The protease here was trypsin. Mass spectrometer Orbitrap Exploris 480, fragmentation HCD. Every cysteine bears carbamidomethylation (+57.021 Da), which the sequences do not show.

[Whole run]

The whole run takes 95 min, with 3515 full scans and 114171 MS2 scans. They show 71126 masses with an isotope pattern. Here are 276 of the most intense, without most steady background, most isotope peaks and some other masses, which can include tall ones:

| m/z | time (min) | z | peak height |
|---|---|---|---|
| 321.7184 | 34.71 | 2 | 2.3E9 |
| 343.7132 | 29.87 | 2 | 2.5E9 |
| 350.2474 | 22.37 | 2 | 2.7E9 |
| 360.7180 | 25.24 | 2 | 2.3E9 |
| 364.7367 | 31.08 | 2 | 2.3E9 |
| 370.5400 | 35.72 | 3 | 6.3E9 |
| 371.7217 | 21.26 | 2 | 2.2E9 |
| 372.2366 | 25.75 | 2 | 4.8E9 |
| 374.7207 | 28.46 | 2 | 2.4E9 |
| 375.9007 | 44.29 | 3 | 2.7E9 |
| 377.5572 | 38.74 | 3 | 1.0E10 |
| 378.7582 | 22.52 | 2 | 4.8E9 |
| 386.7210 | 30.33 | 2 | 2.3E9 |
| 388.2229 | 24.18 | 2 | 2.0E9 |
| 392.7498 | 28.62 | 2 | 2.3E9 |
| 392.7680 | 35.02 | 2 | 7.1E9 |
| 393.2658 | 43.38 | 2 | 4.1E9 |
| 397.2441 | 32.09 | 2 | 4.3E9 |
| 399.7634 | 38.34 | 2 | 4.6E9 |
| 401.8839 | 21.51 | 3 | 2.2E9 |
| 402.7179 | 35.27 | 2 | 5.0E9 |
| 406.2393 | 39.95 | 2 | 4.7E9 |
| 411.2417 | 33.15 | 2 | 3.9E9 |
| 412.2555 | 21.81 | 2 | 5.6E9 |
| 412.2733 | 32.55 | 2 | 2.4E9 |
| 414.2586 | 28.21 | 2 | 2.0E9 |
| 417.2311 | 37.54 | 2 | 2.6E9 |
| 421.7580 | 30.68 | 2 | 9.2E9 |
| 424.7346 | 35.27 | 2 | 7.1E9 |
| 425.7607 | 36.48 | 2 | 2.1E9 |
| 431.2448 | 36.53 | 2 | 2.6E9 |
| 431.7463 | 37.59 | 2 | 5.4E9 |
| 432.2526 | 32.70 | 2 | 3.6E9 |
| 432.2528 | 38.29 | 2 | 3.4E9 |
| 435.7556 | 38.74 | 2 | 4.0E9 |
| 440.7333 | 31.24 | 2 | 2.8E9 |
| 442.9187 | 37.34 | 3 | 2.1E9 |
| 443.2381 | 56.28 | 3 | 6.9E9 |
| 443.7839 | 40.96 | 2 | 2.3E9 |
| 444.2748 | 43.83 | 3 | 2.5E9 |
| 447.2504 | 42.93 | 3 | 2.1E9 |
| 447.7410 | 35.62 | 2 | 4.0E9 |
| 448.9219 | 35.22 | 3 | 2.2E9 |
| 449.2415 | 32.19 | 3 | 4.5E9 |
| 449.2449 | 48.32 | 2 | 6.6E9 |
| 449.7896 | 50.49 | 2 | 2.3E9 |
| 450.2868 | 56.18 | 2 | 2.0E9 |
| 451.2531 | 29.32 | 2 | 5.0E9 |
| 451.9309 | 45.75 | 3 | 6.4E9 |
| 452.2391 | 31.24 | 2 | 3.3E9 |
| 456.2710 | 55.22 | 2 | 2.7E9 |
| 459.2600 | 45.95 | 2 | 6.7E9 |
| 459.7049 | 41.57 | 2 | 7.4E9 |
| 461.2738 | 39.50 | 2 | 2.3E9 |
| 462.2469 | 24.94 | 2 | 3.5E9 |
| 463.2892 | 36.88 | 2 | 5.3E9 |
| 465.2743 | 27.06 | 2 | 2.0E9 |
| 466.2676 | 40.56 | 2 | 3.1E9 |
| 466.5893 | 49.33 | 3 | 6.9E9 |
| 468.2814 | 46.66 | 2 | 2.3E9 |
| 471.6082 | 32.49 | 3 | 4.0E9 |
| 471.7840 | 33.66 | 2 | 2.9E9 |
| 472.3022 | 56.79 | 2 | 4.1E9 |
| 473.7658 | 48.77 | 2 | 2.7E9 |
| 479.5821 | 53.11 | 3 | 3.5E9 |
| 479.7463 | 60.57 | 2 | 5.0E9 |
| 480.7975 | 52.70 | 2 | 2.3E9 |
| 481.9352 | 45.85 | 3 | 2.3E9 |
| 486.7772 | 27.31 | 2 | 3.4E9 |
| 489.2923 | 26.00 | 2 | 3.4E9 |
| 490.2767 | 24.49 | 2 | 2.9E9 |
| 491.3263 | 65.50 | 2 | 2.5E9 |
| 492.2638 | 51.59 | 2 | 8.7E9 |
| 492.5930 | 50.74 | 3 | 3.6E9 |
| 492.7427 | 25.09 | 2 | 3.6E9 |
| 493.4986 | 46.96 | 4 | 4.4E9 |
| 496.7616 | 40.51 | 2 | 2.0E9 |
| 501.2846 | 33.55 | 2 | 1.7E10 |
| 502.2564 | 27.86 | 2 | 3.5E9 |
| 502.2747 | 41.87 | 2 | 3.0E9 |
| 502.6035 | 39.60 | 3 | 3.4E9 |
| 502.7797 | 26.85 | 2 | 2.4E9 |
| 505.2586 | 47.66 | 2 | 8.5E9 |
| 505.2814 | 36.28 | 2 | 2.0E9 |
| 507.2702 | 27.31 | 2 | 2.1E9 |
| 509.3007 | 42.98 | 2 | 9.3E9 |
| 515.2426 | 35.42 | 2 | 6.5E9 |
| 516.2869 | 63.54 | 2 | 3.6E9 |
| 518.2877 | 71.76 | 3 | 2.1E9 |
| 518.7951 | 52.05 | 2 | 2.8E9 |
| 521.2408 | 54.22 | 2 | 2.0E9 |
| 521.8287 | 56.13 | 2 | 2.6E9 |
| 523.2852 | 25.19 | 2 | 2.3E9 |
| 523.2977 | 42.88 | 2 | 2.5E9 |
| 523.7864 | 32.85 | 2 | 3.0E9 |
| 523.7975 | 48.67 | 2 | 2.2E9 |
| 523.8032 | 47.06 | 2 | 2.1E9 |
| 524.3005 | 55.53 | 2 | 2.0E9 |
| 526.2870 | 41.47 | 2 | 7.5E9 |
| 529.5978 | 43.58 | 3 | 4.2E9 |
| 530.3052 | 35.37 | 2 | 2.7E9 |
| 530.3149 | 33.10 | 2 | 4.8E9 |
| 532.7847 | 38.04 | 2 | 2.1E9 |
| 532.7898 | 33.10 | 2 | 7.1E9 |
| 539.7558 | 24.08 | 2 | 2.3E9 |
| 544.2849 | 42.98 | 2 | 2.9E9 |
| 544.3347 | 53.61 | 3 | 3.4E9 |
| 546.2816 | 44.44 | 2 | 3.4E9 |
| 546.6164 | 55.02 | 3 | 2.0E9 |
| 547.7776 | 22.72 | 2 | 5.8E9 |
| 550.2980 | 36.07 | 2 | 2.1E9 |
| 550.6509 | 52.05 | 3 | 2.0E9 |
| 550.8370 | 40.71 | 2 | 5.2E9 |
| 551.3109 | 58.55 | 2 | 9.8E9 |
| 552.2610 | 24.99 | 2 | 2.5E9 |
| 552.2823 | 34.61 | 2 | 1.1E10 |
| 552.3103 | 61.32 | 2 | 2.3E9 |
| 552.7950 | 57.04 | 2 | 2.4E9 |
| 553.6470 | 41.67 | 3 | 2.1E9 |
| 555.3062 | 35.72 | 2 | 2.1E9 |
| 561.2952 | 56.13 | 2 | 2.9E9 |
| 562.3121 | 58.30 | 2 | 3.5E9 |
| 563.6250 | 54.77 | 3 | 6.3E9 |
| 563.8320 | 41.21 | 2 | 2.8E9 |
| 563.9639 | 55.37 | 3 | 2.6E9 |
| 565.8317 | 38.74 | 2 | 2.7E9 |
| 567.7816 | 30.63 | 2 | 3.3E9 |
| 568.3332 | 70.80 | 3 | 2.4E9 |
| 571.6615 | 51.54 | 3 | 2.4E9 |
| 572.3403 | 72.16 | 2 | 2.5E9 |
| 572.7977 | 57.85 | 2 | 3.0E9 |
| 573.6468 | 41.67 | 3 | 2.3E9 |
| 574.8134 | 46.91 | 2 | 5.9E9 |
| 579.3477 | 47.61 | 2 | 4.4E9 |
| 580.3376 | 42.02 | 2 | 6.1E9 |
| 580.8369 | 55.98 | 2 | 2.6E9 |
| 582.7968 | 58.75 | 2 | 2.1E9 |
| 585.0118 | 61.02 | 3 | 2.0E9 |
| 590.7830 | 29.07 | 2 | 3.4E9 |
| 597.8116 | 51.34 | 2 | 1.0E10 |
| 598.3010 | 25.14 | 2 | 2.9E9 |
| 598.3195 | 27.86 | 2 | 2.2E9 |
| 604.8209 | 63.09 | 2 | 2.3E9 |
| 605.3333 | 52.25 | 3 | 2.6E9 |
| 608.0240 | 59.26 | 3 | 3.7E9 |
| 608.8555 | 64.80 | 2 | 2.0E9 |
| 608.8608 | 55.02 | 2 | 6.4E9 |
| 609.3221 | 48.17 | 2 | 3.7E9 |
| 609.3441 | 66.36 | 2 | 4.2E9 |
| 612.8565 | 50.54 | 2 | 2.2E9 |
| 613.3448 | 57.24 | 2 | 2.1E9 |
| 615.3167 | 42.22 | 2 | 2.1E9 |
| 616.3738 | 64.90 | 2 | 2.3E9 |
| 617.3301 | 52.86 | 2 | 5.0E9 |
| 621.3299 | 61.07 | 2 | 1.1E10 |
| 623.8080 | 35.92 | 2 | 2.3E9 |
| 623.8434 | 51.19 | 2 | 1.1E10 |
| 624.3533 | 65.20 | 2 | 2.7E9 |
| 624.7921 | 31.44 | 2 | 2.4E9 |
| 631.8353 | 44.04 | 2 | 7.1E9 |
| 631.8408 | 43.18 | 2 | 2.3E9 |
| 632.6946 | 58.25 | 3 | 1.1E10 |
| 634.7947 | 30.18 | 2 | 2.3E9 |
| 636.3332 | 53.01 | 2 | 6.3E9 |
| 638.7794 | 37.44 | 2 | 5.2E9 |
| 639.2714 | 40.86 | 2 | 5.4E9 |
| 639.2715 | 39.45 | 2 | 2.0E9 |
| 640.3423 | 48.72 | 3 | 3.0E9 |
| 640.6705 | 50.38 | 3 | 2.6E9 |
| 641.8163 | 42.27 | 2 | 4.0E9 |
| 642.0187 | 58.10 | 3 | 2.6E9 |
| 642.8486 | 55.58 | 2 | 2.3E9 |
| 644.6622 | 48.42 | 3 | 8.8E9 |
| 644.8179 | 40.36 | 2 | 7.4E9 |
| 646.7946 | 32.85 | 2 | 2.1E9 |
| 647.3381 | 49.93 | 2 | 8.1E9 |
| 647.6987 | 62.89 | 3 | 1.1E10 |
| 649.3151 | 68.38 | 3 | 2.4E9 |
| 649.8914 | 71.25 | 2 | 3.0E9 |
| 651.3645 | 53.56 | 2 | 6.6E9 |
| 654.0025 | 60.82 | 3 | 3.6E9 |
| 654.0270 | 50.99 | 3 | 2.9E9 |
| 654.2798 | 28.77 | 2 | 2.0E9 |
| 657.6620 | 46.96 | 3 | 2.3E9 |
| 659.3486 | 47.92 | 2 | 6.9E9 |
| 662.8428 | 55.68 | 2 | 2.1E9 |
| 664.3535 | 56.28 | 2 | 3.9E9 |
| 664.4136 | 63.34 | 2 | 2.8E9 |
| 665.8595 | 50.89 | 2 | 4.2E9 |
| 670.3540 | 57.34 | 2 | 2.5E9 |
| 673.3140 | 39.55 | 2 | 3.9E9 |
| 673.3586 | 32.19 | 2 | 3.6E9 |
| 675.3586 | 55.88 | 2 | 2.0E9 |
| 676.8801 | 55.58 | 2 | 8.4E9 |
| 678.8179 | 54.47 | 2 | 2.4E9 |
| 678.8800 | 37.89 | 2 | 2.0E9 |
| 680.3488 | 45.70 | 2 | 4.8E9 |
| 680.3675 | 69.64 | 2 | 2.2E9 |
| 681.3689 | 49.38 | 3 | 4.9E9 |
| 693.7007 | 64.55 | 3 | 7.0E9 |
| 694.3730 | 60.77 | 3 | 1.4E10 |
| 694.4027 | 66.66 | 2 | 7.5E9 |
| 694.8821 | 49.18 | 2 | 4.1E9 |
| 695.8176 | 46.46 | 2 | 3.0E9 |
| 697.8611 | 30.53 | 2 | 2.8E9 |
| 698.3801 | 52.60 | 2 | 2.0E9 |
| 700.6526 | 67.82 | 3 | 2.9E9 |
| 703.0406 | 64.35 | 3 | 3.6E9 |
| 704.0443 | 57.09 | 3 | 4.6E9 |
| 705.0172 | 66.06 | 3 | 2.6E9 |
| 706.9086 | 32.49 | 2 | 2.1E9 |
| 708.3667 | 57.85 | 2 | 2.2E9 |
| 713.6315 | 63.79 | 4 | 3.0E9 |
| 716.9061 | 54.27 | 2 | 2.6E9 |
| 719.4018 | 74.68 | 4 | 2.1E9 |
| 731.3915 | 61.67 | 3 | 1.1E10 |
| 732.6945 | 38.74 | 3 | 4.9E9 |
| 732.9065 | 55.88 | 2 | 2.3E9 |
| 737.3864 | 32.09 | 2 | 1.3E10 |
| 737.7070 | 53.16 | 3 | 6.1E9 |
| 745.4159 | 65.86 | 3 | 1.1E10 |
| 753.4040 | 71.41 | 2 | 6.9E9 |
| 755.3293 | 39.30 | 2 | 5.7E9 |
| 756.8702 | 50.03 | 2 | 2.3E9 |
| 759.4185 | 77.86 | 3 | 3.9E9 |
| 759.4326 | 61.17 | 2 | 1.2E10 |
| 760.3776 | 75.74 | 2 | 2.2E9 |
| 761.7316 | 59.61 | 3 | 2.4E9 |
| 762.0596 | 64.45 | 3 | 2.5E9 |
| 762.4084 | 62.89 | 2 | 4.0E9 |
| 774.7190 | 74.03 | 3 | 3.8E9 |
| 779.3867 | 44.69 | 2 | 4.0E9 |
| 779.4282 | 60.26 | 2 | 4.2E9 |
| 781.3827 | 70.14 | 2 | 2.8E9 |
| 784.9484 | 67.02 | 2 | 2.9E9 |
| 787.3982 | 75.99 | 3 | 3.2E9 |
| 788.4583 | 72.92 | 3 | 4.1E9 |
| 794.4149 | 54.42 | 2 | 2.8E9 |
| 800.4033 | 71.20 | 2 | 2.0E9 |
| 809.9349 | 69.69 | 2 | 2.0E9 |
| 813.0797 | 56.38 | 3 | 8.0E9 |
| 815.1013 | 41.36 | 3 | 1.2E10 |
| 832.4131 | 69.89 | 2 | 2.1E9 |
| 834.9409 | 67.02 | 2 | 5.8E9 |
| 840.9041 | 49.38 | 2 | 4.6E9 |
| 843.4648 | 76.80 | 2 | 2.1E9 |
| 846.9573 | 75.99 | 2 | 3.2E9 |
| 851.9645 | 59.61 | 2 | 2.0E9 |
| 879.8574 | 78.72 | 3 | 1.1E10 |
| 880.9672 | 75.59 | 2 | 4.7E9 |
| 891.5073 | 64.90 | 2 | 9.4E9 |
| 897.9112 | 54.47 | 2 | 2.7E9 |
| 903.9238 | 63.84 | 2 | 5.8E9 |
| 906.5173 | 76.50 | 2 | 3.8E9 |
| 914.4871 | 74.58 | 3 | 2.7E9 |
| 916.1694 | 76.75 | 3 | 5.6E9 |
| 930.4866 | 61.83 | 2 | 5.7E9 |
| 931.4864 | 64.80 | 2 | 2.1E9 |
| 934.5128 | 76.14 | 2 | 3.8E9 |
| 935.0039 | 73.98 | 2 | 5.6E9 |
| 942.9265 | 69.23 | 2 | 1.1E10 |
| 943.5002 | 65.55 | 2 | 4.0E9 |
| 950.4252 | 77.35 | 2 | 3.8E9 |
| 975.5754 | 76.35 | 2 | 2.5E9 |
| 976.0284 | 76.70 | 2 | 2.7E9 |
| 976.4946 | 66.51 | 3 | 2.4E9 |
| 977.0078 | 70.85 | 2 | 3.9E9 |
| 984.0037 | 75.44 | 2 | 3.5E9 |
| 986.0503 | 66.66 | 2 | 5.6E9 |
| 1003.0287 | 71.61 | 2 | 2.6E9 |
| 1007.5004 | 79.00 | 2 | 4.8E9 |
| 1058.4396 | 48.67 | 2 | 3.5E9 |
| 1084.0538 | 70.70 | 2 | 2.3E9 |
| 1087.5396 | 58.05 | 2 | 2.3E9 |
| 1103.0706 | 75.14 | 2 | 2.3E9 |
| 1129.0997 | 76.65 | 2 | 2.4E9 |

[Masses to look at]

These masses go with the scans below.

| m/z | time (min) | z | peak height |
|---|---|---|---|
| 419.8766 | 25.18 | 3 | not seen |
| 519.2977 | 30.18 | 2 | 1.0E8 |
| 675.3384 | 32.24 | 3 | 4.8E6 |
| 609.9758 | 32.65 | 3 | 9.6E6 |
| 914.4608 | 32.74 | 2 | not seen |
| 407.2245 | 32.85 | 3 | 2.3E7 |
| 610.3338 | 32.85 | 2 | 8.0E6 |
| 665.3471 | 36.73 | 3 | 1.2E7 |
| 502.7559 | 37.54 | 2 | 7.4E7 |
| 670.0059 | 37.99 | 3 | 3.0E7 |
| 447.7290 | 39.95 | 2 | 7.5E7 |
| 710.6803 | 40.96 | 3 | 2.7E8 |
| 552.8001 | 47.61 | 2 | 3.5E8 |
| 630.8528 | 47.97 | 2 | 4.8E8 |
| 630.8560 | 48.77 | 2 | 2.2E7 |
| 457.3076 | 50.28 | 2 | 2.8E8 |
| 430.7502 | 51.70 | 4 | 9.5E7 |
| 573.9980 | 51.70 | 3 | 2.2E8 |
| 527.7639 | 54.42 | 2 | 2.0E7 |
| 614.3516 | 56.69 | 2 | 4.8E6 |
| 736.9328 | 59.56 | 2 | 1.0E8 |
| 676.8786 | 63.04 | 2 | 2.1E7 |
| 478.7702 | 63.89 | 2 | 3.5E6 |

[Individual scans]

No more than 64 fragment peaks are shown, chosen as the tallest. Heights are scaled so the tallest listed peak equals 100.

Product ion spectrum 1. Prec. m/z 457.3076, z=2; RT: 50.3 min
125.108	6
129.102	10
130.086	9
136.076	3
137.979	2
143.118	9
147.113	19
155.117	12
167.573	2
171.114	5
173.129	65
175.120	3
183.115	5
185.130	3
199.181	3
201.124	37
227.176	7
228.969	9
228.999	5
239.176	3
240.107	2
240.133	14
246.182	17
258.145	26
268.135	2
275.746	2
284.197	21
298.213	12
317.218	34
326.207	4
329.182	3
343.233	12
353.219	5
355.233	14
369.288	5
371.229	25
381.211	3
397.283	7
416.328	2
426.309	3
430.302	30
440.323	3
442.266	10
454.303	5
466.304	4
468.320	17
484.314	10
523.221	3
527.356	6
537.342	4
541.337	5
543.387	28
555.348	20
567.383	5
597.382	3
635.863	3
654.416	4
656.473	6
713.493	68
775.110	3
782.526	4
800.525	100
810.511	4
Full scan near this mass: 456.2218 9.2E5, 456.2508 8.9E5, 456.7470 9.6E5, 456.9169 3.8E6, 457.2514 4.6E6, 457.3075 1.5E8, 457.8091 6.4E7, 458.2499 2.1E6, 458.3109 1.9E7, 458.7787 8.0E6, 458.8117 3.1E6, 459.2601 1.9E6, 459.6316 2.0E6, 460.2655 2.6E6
Annotated peaks:
800.525,y8
713.493,y7
173.129,a2
201.124,b2
317.218,y3
430.302,y4
543.387,y5
258.145,b3
371.229,b4
284.197,internal-GLL
147.113,y1
246.182,y2
240.133,b3-H2O
343.233,a4
298.213,internal-LIA
484.314,b5
129.102,y1-H2O
130.086,y1-NH3
143.118,internal-GL-CO
397.283,internal-GLLI
227.176,internal-LL
656.473,y6
353.219,b4-H2O
171.114,internal-GL
183.115,b2-H2O
466.304,b5-H2O
199.181,internal-LL-CO
185.130,internal-IA
Top hit: LSGLLIAVK - confident, 99%

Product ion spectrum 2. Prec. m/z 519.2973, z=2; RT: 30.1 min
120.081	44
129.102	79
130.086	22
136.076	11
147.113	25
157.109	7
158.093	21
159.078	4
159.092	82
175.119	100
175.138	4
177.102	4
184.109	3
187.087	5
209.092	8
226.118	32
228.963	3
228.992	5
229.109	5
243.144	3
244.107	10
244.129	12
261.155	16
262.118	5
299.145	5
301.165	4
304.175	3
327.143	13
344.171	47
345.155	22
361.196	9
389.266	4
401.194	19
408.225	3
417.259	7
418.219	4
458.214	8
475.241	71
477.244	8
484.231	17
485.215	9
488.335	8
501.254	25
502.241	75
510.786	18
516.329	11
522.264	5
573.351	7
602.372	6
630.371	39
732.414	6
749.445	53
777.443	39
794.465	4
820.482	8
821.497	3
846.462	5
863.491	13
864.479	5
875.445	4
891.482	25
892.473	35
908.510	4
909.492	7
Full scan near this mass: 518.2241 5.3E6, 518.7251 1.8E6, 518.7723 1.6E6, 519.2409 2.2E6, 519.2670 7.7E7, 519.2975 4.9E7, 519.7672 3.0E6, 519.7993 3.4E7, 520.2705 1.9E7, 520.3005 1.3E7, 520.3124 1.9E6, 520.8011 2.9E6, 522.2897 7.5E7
Annotated peaks:
129.102,y1-H2O
749.445,a7
120.081,immonium F
630.371,b6
777.443,b7
147.113,y1
891.482,b8
130.086,y1-NH3
510.786,prec-NH3(2+)
261.155,y2
863.491,a8
244.129,y2-NH3
516.329,b4
488.335,a4
417.259,b3
573.351,b5
602.372,a6
262.118,internal-GGF
522.264,y5
389.266,a3
408.225,y3
243.144,y2-H2O
304.175,b2
Top hit: RFIVGGFNK - confident, 99%

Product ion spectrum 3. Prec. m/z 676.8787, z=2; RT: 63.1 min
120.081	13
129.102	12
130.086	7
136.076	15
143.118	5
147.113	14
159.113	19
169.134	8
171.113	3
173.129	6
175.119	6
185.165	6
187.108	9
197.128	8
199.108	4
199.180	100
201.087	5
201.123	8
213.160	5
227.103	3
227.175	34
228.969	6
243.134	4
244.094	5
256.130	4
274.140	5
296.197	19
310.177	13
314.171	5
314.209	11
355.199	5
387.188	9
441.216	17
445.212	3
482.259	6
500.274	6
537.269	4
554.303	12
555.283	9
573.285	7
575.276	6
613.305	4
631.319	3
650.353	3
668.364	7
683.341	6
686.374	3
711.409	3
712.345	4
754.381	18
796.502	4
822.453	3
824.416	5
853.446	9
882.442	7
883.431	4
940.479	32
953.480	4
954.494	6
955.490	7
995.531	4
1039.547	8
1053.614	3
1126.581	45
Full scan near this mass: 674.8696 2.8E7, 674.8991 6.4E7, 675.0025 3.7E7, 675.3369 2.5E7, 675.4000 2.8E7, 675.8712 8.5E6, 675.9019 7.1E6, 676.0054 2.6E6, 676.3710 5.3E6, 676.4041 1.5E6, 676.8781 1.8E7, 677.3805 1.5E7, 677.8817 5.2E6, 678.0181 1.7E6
Annotated peaks:
199.180,a2
1126.581,y10
227.175,b2
940.479,y8
159.113,internal-SV-CO
296.197,b3-H2O
754.381,y6
441.216,y3
136.076,immonium Y
147.113,y1
310.177,y2
129.102,y1-H2O
554.303,y4
314.209,b3
187.108,internal-SV
853.446,y7
555.283,y10-NH3(2+)
387.188,internal-SVAE
201.123,internal-IS
1039.547,y9
130.086,y1-NH3
668.364,prec-NH3(2+)
683.341,y5
173.129,internal-IS-CO
314.171,internal-AEI
143.118,internal-VA-CO
201.087,internal-AE
274.140,internal-SVS
256.130,internal-SVS-H2O
537.269,y4-NH3
243.134,internal-EI
171.113,internal-VA
445.212,internal-AEIM
Top hit: LISVSVAEIMYK - confident, 99%

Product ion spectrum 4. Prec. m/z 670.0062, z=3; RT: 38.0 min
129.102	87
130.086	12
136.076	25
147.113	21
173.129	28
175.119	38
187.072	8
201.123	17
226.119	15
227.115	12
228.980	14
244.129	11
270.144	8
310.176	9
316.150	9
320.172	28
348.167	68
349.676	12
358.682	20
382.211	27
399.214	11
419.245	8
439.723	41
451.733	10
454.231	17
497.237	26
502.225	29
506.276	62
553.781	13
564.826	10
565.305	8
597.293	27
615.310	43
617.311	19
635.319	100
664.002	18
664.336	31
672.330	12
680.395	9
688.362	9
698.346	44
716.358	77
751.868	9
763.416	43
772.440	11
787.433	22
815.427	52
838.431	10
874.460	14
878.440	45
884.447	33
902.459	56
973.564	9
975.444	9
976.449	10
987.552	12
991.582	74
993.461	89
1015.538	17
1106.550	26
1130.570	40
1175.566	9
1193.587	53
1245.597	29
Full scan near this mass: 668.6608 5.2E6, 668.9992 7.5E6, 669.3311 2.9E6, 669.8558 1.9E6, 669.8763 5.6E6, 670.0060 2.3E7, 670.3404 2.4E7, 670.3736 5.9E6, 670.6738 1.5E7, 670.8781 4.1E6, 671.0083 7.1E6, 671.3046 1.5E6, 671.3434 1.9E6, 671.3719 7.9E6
Annotated peaks: no ion series assigned
Top hit: unknown

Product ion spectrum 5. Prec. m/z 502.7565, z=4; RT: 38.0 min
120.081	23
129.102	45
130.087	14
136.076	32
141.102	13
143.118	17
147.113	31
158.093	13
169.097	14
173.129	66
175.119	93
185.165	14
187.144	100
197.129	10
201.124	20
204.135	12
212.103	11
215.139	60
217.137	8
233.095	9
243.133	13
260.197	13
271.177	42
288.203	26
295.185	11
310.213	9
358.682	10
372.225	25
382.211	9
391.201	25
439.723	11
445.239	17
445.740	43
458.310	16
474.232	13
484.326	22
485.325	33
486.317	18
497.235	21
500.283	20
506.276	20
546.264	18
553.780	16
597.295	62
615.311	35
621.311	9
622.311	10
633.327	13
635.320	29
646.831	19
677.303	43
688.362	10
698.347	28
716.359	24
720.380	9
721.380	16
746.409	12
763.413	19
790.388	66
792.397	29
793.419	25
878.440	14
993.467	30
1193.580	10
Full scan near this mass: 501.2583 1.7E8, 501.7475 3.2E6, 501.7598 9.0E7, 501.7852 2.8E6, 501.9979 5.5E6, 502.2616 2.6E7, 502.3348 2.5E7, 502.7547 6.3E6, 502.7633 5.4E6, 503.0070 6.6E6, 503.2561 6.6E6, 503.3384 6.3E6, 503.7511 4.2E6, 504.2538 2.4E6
Annotated peaks: no ion series assigned
Top hit: no confident match

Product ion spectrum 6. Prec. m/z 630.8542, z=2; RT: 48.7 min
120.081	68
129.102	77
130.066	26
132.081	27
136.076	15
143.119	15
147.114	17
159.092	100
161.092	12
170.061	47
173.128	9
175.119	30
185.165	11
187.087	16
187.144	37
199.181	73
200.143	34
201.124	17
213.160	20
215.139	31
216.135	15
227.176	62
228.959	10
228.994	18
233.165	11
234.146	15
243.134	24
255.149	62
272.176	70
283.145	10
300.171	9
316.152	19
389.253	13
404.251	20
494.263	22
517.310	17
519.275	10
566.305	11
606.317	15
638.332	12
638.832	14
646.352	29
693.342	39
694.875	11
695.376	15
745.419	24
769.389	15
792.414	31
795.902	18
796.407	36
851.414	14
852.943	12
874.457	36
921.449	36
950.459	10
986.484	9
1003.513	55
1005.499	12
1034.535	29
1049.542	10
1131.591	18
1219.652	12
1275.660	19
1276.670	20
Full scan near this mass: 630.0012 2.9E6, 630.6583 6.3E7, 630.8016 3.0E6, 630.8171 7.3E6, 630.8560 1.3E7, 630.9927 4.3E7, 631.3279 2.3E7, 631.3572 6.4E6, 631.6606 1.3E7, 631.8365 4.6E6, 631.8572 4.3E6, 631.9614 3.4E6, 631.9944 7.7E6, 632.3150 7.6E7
Annotated peaks:
129.102,y1-H2O
199.181,a2
227.176,b2
693.342,y7
921.449,y9
792.414,y8
1034.535,y10
404.251,y4
316.152,internal-EVS
147.114,y1
606.317,y6
519.275,y5
Top hit: ILIEVSSDGSLK - confident, 98%

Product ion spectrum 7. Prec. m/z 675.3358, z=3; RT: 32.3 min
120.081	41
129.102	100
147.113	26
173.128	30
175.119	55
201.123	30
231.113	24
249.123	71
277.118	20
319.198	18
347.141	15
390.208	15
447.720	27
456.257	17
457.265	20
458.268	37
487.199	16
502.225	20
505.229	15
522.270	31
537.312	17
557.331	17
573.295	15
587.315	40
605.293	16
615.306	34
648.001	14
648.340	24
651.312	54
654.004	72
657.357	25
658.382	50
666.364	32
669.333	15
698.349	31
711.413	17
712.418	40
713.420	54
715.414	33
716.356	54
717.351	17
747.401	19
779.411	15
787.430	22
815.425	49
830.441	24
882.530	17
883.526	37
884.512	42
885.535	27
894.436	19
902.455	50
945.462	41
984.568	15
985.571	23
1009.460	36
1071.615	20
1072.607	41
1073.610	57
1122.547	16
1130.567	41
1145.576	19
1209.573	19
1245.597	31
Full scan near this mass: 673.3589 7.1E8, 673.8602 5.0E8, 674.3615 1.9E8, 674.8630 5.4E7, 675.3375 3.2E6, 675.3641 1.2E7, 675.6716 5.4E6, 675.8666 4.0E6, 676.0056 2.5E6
Annotated peaks: no ion series assigned
Top hit: no confident match

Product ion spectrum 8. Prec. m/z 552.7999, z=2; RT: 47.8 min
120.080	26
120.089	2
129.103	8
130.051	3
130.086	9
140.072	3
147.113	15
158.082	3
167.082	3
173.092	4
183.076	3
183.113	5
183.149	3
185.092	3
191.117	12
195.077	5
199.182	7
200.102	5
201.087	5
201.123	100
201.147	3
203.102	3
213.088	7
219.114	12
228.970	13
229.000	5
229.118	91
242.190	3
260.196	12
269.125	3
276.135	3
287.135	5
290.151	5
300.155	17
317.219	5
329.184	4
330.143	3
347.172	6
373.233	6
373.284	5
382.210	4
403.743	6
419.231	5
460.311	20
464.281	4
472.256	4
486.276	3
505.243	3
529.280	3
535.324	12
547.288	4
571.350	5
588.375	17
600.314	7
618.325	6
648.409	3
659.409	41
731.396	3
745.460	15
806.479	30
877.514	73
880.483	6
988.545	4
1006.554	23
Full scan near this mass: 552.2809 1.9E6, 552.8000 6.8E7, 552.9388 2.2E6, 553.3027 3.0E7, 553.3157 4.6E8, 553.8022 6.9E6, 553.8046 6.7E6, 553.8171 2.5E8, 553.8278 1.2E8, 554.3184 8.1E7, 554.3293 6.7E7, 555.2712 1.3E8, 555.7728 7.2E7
Annotated peaks:
120.080,immonium F
147.113,y1
745.460,y7
535.324,y5
260.196,y2
130.086,y1-NH3
129.103,y1-H2O
213.088,b2-H2O
373.233,y7(2+)
317.219,y3
464.281,y4
203.102,a2
648.409,y6
Top hit: ETEPIAFGLK - confident, 98%
Likely interfering peptide: VEAFAQSLLK, 2+, precursor 553.32. Ions: b2 229.118, b3 300.155, y3 373.284, y4 460.311, y5 588.375, y6 659.409, y7 806.479, y8 877.514, y9 1006.554

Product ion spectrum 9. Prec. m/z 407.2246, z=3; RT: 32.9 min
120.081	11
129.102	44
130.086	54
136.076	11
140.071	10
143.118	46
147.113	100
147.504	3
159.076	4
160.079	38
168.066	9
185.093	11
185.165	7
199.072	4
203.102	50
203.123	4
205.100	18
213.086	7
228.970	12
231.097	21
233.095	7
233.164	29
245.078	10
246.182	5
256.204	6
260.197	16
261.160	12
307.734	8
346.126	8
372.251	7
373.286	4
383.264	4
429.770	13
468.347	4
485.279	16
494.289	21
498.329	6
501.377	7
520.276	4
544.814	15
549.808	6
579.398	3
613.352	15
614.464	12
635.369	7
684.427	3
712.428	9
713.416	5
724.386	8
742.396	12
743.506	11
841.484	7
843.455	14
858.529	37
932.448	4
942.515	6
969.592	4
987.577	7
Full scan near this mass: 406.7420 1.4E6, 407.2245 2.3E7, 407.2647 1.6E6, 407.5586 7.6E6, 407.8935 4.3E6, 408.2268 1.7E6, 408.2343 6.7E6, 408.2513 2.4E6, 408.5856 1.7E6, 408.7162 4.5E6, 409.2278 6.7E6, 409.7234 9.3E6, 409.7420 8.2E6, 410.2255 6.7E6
Annotated peaks:
147.113,y1
130.086,y1-NH3
203.102,internal-TE-CO
129.102,y1-H2O
858.529,y7
494.289,y8(2+)
231.097,internal-TE
205.100,a2
485.279,y8-H2O(2+)
544.814,y9(2+)
429.770,y7(2+)
614.464,y5
743.506,y6
245.078,internal-ED
307.734,y5(2+)
346.126,internal-TED
501.377,y4
213.086,internal-TE-H2O
987.577,y8
233.095,b2
372.251,y6(2+)
498.329,internal-ELK[Methyl]L
256.204,internal-LK[Methyl]
246.182,y2
Top hit: MTEDELK[Methyl]LVK - leaning, 65%

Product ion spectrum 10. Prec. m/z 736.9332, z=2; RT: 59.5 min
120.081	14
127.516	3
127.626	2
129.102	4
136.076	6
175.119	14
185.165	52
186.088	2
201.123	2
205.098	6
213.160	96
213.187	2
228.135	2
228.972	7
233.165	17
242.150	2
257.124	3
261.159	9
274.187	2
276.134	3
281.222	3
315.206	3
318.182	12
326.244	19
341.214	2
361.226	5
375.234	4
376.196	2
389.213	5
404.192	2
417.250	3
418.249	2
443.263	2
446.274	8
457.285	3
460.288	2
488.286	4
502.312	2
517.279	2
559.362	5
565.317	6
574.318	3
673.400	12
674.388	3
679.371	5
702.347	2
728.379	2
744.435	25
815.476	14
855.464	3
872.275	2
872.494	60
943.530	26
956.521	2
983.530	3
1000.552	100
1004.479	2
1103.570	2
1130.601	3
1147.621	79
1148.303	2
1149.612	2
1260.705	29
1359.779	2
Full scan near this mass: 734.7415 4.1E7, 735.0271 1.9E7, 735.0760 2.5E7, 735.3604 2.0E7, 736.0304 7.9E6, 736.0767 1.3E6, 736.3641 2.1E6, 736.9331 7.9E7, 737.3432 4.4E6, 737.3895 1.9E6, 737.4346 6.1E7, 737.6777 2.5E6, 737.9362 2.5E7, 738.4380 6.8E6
Annotated peaks:
1000.552,y11
213.160,b2
1147.621,y12
872.494,y9
185.165,a2
1260.705,y13
943.530,y10
744.435,y7
326.244,b3
233.165,internal-IF-CO
120.081,immonium F
815.476,y8
175.119,y1
318.182,internal-IFG
673.400,y6
261.159,internal-IF
446.274,y4
205.098,internal-FG
559.362,y5
375.234,y3
276.134,internal-FGA
417.250,internal-VIFG
574.318,y12(2+)
983.530,y11-NH3
257.124,internal-AAN
1130.601,y12-NH3
855.464,y9-NH3
274.187,y2
186.088,internal-AN
201.123,internal-TV
1359.779,y14
228.135,internal-NI
Top hit: IVIFGAGAANIATVR - confident, 99%

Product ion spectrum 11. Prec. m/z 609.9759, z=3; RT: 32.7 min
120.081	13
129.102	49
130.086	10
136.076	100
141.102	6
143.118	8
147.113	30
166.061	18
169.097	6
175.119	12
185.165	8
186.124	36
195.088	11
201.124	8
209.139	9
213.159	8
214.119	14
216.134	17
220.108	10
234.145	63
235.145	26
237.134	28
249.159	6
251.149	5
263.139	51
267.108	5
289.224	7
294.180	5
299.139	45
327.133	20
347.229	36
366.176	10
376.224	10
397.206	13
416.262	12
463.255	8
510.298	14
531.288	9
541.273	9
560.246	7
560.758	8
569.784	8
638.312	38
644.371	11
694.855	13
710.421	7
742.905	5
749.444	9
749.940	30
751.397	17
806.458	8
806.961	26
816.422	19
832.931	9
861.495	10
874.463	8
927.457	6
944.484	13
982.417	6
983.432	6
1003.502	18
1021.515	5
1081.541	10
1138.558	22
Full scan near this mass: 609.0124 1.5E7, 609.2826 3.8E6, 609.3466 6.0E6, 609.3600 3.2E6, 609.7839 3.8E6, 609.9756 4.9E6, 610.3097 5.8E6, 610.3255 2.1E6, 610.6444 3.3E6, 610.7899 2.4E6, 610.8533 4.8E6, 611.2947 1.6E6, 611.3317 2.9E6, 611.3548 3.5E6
Annotated peaks:
136.076,immonium Y
299.139,a2
638.312,y11(2+)
1138.558,y10
327.133,b2
816.422,y7
751.397,y13(2+)
694.855,y12(2+)
944.484,y8
416.262,y3
175.119,y1
644.371,y5
1081.541,y9
832.931,y14(2+)
541.273,y9(2+)
531.288,y4
569.784,y10(2+)
927.457,y8-NH3
Top hit: YYIIHGHQGDIDQLR - confident, 99%

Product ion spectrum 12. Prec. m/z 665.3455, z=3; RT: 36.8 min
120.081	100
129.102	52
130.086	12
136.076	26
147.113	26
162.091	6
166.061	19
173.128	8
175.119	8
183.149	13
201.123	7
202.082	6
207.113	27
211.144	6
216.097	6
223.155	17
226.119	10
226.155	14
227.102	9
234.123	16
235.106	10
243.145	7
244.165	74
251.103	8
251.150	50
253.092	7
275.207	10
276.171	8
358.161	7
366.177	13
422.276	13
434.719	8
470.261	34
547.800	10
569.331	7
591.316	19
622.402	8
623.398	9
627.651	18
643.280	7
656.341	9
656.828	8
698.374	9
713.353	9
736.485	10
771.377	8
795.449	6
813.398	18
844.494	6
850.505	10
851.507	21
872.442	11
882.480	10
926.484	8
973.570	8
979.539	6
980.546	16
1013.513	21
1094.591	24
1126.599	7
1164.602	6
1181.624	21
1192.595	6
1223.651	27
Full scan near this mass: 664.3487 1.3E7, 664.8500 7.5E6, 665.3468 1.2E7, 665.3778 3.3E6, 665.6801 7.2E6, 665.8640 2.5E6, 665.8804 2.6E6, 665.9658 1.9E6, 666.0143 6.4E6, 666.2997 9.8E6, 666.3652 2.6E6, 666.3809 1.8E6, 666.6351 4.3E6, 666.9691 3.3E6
Annotated peaks: no ion series assigned
Top hit: no confident match

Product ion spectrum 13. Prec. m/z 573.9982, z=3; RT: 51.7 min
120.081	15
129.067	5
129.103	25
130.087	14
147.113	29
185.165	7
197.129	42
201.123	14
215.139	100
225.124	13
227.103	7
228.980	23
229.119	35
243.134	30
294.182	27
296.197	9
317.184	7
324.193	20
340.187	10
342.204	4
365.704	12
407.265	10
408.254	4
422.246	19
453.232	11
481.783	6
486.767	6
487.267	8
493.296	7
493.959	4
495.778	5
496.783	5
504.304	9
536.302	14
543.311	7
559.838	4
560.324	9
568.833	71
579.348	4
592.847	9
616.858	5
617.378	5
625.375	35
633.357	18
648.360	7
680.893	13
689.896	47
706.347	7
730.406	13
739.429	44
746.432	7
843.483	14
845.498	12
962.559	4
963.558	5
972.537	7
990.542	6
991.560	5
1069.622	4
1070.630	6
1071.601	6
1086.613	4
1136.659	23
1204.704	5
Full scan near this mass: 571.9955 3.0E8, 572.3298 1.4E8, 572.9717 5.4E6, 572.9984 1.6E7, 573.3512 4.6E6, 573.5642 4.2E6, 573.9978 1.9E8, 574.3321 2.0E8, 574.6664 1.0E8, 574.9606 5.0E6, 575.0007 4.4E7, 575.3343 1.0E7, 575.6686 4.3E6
Annotated peaks:
215.139,a2
568.833,y9(2+)
689.896,y11(2+)
739.429,y12(2+)
625.375,y10(2+)
229.119,internal-VE
243.134,b2
147.113,y1
294.182,y2
129.103,y1-H2O
1136.659,y9
324.193,b3-H2O
633.357,y5
120.081,immonium F
536.302,y4
201.123,internal-VE-CO
130.087,y1-NH3
225.124,b2-H2O
680.893,y11-H2O(2+)
453.232,b4-H2O
407.265,y3
340.187,internal-ELP
592.847,b10(2+)
560.324,y9-NH3(2+)
504.304,internal-PLRH
648.360,b11-H2O(2+)
317.184,y5(2+)
227.103,internal-PE
616.858,y10-NH3(2+)
342.204,b3
1069.622,b9-H2O
Top hit: ELVELPLRHPELFK - confident, 99%

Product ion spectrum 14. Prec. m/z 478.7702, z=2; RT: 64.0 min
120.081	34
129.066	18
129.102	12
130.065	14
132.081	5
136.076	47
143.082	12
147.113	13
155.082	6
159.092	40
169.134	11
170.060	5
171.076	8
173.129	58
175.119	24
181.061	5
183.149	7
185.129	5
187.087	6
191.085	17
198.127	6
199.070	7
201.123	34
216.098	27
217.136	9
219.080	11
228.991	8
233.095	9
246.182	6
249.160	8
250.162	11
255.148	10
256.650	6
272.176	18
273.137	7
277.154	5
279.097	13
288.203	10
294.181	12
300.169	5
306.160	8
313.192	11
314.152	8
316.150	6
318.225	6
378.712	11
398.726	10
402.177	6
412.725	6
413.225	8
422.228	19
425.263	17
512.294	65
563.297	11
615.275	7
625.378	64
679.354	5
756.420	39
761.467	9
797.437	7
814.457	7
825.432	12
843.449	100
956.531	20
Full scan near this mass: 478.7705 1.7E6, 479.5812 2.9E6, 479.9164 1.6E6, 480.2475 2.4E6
Annotated peaks:
843.449,y7
512.294,y4
625.378,y5
173.129,a2
756.420,y6
201.123,b2
175.119,y1
956.531,prec
422.228,y7(2+)
425.263,y3
191.085,internal-SM-CO
825.432,y7-H2O
378.712,y6(2+)
313.192,y5(2+)
219.080,internal-SM
288.203,y2
413.225,y7-H2O(2+)
314.152,b3-H2O
256.650,y4(2+)
Top hit: LSMLSHLR - confident, 99%

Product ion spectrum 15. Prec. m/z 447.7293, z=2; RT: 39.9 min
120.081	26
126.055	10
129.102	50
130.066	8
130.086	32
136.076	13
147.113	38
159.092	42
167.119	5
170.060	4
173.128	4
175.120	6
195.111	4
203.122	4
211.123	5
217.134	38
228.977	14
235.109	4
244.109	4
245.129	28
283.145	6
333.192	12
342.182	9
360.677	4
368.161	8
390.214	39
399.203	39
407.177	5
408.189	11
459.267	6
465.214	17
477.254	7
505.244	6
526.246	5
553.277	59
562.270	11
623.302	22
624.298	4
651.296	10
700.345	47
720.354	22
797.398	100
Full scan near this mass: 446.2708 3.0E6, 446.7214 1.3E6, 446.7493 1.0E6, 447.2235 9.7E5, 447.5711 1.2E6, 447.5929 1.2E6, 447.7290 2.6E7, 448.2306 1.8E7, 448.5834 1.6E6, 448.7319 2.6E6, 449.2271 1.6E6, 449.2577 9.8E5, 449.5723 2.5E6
Annotated peaks:
797.398,y6
553.277,y4
129.102,y1-H2O
700.345,y5
159.092,immonium W
390.214,y3
399.203,y6(2+)
147.113,y1
217.134,internal-PF-CO
130.086,y1-NH3
245.129,internal-PF
120.081,immonium F
465.214,internal-PFYG
136.076,immonium Y
333.192,y2
562.270,b5
408.189,internal-PFY
651.296,internal-PFYGW
342.182,b3
368.161,internal-FYG
505.244,b4
167.119,a2
195.111,b2
244.109,internal-GW
Top hit: PPFYGWK - confident, 99%

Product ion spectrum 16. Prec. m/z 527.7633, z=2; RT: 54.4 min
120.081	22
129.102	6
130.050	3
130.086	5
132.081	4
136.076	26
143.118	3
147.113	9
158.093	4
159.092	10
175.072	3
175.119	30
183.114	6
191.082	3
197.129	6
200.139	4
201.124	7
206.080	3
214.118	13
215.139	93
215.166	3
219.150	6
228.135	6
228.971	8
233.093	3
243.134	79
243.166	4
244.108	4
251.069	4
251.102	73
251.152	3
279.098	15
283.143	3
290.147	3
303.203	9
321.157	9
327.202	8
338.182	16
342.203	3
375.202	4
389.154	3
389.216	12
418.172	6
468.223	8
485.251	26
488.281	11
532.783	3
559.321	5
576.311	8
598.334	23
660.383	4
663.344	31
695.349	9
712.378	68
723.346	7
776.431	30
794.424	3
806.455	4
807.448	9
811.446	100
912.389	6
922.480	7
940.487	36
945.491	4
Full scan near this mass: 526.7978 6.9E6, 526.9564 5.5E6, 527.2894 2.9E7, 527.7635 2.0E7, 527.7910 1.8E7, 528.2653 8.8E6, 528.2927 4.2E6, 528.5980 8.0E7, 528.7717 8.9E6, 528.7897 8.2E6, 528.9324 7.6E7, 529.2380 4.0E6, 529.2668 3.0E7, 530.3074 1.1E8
Annotated peaks:
251.102,a2
663.344,y6
776.431,y7
136.076,immonium Y
279.098,b2
159.092,immonium W
147.113,y1
303.203,y3
576.311,y5
129.102,y1-H2O
418.172,internal-SSWG
130.086,y1-NH3
Top hit: DYLSSWGVK - confident, 98%
Likely interfering peptide: IEVNLFYR, 2+, precursor 527.29. Ions: y1 175.119, b2 243.134, y2 338.182, b3 342.203, y3 485.251, y4 598.334, y5 712.378, y6 811.446, y7 940.487

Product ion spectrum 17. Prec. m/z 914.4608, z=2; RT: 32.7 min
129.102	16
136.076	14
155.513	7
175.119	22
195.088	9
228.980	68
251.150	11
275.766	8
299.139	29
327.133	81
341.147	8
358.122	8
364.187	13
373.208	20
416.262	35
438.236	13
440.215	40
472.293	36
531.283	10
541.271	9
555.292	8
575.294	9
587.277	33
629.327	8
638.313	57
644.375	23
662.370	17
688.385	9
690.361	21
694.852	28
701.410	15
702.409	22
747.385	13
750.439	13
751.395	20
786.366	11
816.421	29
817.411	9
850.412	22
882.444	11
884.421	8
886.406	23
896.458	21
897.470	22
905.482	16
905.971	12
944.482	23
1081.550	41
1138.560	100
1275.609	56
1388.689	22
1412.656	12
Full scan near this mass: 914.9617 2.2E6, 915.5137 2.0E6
The same neutral mass as scan 11, at another charge and at about the same time. Shared peaks include scan 11's y7, y8, y9, y9(2+), y10, y11(2+), y12(2+) and y13(2+).
Annotated peaks:
1138.560,y10
327.133,b2
638.313,y11(2+)
1275.609,y11
1081.550,y9
440.215,b3
416.262,y3
299.139,a2
816.421,y7
694.852,y12(2+)
644.375,y5
944.482,y8
175.119,y1
1388.689,y12
690.361,b5
751.395,y13(2+)
662.370,a5
136.076,immonium Y
747.385,b6
1412.656,b12
251.150,internal-IH
531.283,y4
195.088,internal-HG
541.271,y9(2+)
Top hit: YYIIHGHQGDIDQLR - confident, 99%

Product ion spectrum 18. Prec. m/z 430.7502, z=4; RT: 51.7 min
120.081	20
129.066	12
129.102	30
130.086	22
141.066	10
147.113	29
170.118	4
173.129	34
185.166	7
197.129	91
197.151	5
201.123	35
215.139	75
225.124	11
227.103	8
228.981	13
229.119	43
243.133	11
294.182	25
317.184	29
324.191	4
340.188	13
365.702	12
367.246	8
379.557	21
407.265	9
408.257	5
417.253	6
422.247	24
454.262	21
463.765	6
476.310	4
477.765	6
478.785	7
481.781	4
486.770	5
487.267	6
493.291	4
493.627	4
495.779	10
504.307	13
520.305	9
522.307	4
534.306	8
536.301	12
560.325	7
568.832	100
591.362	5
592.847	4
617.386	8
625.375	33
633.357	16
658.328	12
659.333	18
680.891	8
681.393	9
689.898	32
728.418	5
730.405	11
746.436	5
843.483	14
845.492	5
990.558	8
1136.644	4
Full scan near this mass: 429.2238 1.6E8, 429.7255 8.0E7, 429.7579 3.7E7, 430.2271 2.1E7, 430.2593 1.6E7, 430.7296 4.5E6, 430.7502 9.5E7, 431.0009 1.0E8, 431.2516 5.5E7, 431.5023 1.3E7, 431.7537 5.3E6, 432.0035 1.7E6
Same neutral mass as scan 13, at another charge and at about the same time. Recurring here: scan 13's y3, y4, y5, y5(2+), y9, y9(2+), y10(2+) and y11(2+).
Annotated peaks:
568.832,y9(2+)
215.139,a2
229.119,internal-VE
201.123,internal-VE-CO
625.375,y10(2+)
689.898,y11(2+)
129.102,y1-H2O
317.184,y5(2+)
147.113,y1
294.182,y2
130.086,y1-NH3
379.557,y9(3+)
120.081,immonium F
633.357,y5
340.188,internal-ELP
504.307,internal-PLRH
536.301,y4
730.405,internal-PLRHPE
225.124,b2-H2O
243.133,b2
407.265,y3
520.305,y8(2+)
681.393,y11-H2O(2+)+i
680.891,y11-H2O(2+)
367.246,internal-PLR
227.103,internal-PE
560.325,y9-NH3(2+)
417.253,y10(3+)
463.765,y7(2+)
493.627,y12(3+)+i
1136.644,y9
324.191,b3-H2O
592.847,b10(2+)
493.291,y12(3+)
Top hit: ELVELPLRHPELFK - confident, 99%

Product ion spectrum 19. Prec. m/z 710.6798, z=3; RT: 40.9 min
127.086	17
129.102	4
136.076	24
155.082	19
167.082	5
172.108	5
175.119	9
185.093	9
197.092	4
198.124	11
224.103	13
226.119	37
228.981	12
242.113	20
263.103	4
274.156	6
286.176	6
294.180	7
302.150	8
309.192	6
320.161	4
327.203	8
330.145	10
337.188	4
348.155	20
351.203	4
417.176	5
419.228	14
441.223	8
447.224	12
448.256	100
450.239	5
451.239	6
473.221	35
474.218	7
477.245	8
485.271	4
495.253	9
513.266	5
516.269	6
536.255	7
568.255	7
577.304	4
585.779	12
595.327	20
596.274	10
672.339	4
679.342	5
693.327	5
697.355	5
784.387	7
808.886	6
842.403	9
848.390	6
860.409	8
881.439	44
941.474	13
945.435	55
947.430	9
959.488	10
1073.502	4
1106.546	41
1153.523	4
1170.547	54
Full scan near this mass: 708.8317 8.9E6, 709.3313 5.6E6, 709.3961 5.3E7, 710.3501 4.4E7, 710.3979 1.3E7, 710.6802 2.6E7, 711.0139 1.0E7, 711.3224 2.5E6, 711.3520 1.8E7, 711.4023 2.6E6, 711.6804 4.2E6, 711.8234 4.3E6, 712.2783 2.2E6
Annotated peaks: no ion series assigned
Top hit: unassigned
A peptide near this m/z would explain some peaks: GPSLGTPSYVPQPGQM[Oxidation]GFHR, 3+, precursor 710.35. Ions: b2 155.082, y1 175.119, b3 242.113, b6 513.266, y4 516.269, b8 697.355, b9 860.409, y8 945.435, b10 959.488, y10 1170.547

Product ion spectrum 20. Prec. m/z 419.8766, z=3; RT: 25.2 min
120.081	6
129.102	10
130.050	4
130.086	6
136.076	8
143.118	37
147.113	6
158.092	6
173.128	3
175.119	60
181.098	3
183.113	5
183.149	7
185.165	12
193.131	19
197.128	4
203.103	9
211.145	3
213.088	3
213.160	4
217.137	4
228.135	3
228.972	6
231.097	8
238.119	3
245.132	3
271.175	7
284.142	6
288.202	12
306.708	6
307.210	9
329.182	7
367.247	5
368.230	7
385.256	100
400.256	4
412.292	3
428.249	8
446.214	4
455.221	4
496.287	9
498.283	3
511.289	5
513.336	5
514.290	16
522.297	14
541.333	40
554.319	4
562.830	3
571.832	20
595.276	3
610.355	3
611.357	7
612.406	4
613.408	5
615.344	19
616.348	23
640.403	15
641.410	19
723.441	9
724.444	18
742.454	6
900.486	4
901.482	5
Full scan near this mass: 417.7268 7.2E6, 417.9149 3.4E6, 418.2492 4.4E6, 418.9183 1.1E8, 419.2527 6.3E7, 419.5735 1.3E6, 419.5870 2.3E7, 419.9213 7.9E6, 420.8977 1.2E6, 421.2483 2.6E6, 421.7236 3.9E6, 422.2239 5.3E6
Annotated peaks:
129.102,y1-H2O
147.113,y1
130.086,y1-NH3
446.214,b7-H2O(2+)
455.221,b7(2+)
595.276,b4
Top hit: DRWHLNSAMK - doubtful, 25%

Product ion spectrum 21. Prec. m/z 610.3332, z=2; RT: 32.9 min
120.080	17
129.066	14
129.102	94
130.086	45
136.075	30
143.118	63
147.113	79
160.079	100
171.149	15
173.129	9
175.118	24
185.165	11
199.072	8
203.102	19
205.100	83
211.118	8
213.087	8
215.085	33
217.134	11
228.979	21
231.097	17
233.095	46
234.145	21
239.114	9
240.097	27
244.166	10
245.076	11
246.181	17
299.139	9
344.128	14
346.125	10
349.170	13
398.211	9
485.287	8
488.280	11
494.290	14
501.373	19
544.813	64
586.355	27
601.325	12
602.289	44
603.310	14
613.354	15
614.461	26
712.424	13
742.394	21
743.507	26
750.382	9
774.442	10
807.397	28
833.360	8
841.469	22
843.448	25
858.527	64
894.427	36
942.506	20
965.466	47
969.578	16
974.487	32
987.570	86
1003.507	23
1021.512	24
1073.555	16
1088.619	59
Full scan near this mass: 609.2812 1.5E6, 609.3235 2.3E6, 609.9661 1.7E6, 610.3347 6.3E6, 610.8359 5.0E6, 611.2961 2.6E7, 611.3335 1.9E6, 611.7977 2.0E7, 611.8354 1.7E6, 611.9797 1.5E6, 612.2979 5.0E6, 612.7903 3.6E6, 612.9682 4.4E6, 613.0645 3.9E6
Annotated peaks:
129.102,y1-H2O
987.570,y8
205.100,a2
147.113,y1
544.813,y9(2+)
858.527,y7
1088.619,y9
233.095,b2
130.086,y1-NH3
215.085,b2-H2O
974.487,b8
743.507,y6
614.461,y5
203.102,internal-TE-CO
501.373,y4
231.097,internal-TE
246.181,y2
1073.555,b9
494.290,y8(2+)
344.128,b3-H2O
601.325,prec-H2O(2+)
245.076,internal-ED
346.125,internal-TED
213.087,internal-TE-H2O
485.287,y8-H2O(2+)
Top hit: MTEDELK[Methyl]LVK - fairly confident, 90%

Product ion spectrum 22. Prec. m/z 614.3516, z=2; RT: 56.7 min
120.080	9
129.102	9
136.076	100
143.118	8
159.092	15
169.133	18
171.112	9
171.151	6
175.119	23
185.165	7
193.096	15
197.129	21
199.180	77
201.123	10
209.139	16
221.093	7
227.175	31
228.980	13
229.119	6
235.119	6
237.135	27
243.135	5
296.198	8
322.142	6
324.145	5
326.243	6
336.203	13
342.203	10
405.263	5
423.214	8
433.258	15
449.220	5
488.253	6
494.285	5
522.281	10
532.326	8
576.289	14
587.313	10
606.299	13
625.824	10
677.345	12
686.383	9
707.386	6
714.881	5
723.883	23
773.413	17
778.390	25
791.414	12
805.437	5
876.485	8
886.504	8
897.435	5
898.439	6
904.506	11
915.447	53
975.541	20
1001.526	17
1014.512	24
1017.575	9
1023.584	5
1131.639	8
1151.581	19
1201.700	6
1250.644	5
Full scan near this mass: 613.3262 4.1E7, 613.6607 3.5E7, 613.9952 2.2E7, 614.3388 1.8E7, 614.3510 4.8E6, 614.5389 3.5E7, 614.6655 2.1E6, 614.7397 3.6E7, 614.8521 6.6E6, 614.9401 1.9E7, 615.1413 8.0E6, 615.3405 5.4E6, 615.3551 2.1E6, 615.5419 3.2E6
Annotated peaks:
199.180,a2
227.175,b2
175.119,y1
1001.526,y9
773.413,y7
342.203,b3
587.313,y5
686.383,y6
886.504,y8
488.253,y4
Top hit: ILDLSVVTPDR - confident, 99%

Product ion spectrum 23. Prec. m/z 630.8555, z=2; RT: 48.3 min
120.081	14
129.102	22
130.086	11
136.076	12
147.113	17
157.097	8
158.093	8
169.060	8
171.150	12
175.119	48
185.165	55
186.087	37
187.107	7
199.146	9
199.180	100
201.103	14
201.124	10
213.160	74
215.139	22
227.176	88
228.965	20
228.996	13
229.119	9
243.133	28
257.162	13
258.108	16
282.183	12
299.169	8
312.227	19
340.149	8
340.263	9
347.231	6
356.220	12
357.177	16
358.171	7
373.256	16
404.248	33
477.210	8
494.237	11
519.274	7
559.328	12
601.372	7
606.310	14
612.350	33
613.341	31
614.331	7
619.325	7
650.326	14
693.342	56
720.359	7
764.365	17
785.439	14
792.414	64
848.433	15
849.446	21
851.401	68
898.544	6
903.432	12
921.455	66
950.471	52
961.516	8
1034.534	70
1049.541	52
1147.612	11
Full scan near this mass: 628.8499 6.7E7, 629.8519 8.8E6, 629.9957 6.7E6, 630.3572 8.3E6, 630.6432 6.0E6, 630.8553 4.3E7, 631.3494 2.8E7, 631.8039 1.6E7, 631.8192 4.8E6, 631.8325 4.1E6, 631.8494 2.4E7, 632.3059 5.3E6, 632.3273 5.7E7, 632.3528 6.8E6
The same precursor as scan 6 and at about the same time. Recurring here: scan 6's y1, y4, y5, y6, y7, y8, y9 and y10.
Annotated peaks:
199.180,a2
227.176,b2
1034.534,y10
921.455,y9
792.414,y8
693.342,y7
404.248,y4
129.102,y1-H2O
147.113,y1
606.310,y6
903.432,y9-H2O
356.220,internal-LIE
1147.612,y11
130.086,y1-NH3
340.263,b3
519.274,y5
347.231,y3
Top hit: ILIEVSSDGSLK - confident, 99%
Likely interfering peptide: VLVVSNGVFGDR, 2+, precursor 631.35. Ions: y1 175.119, b2 213.160, b3 312.227, y4 494.237, y6 650.326, y7 764.365, y8 851.401, y9 950.471, y10 1049.541

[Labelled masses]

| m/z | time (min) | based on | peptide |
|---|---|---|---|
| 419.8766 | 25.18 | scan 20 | DRWHLNSAMK (only a guess) |
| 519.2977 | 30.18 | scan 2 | RFIVGGFNK |
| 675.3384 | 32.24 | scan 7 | unlabelled |
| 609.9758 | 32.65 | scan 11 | YYIIHGHQGDIDQLR |
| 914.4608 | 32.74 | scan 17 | YYIIHGHQGDIDQLR |
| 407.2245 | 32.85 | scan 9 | MTEDELK[Methyl]LVK (uncertain) |
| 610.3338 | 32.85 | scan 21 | MTEDELK[Methyl]LVK |
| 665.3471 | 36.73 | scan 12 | unlabelled |
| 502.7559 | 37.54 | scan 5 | unlabelled |
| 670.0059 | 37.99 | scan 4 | unlabelled |
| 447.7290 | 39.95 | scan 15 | PPFYGWK |
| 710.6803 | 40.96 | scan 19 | unlabelled |
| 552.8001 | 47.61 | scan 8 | ETEPIAFGLK |
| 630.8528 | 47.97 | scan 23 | ILIEVSSDGSLK |
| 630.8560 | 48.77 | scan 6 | ILIEVSSDGSLK |
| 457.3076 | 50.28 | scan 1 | LSGLLIAVK |
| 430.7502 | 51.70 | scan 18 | ELVELPLRHPELFK |
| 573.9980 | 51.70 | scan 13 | ELVELPLRHPELFK |
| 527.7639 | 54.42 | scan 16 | DYLSSWGVK |
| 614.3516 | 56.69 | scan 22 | ILDLSVVTPDR |
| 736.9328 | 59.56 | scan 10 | IVIFGAGAANIATVR |
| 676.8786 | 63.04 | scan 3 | LISVSVAEIMYK |
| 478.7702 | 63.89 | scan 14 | LSMLSHLR |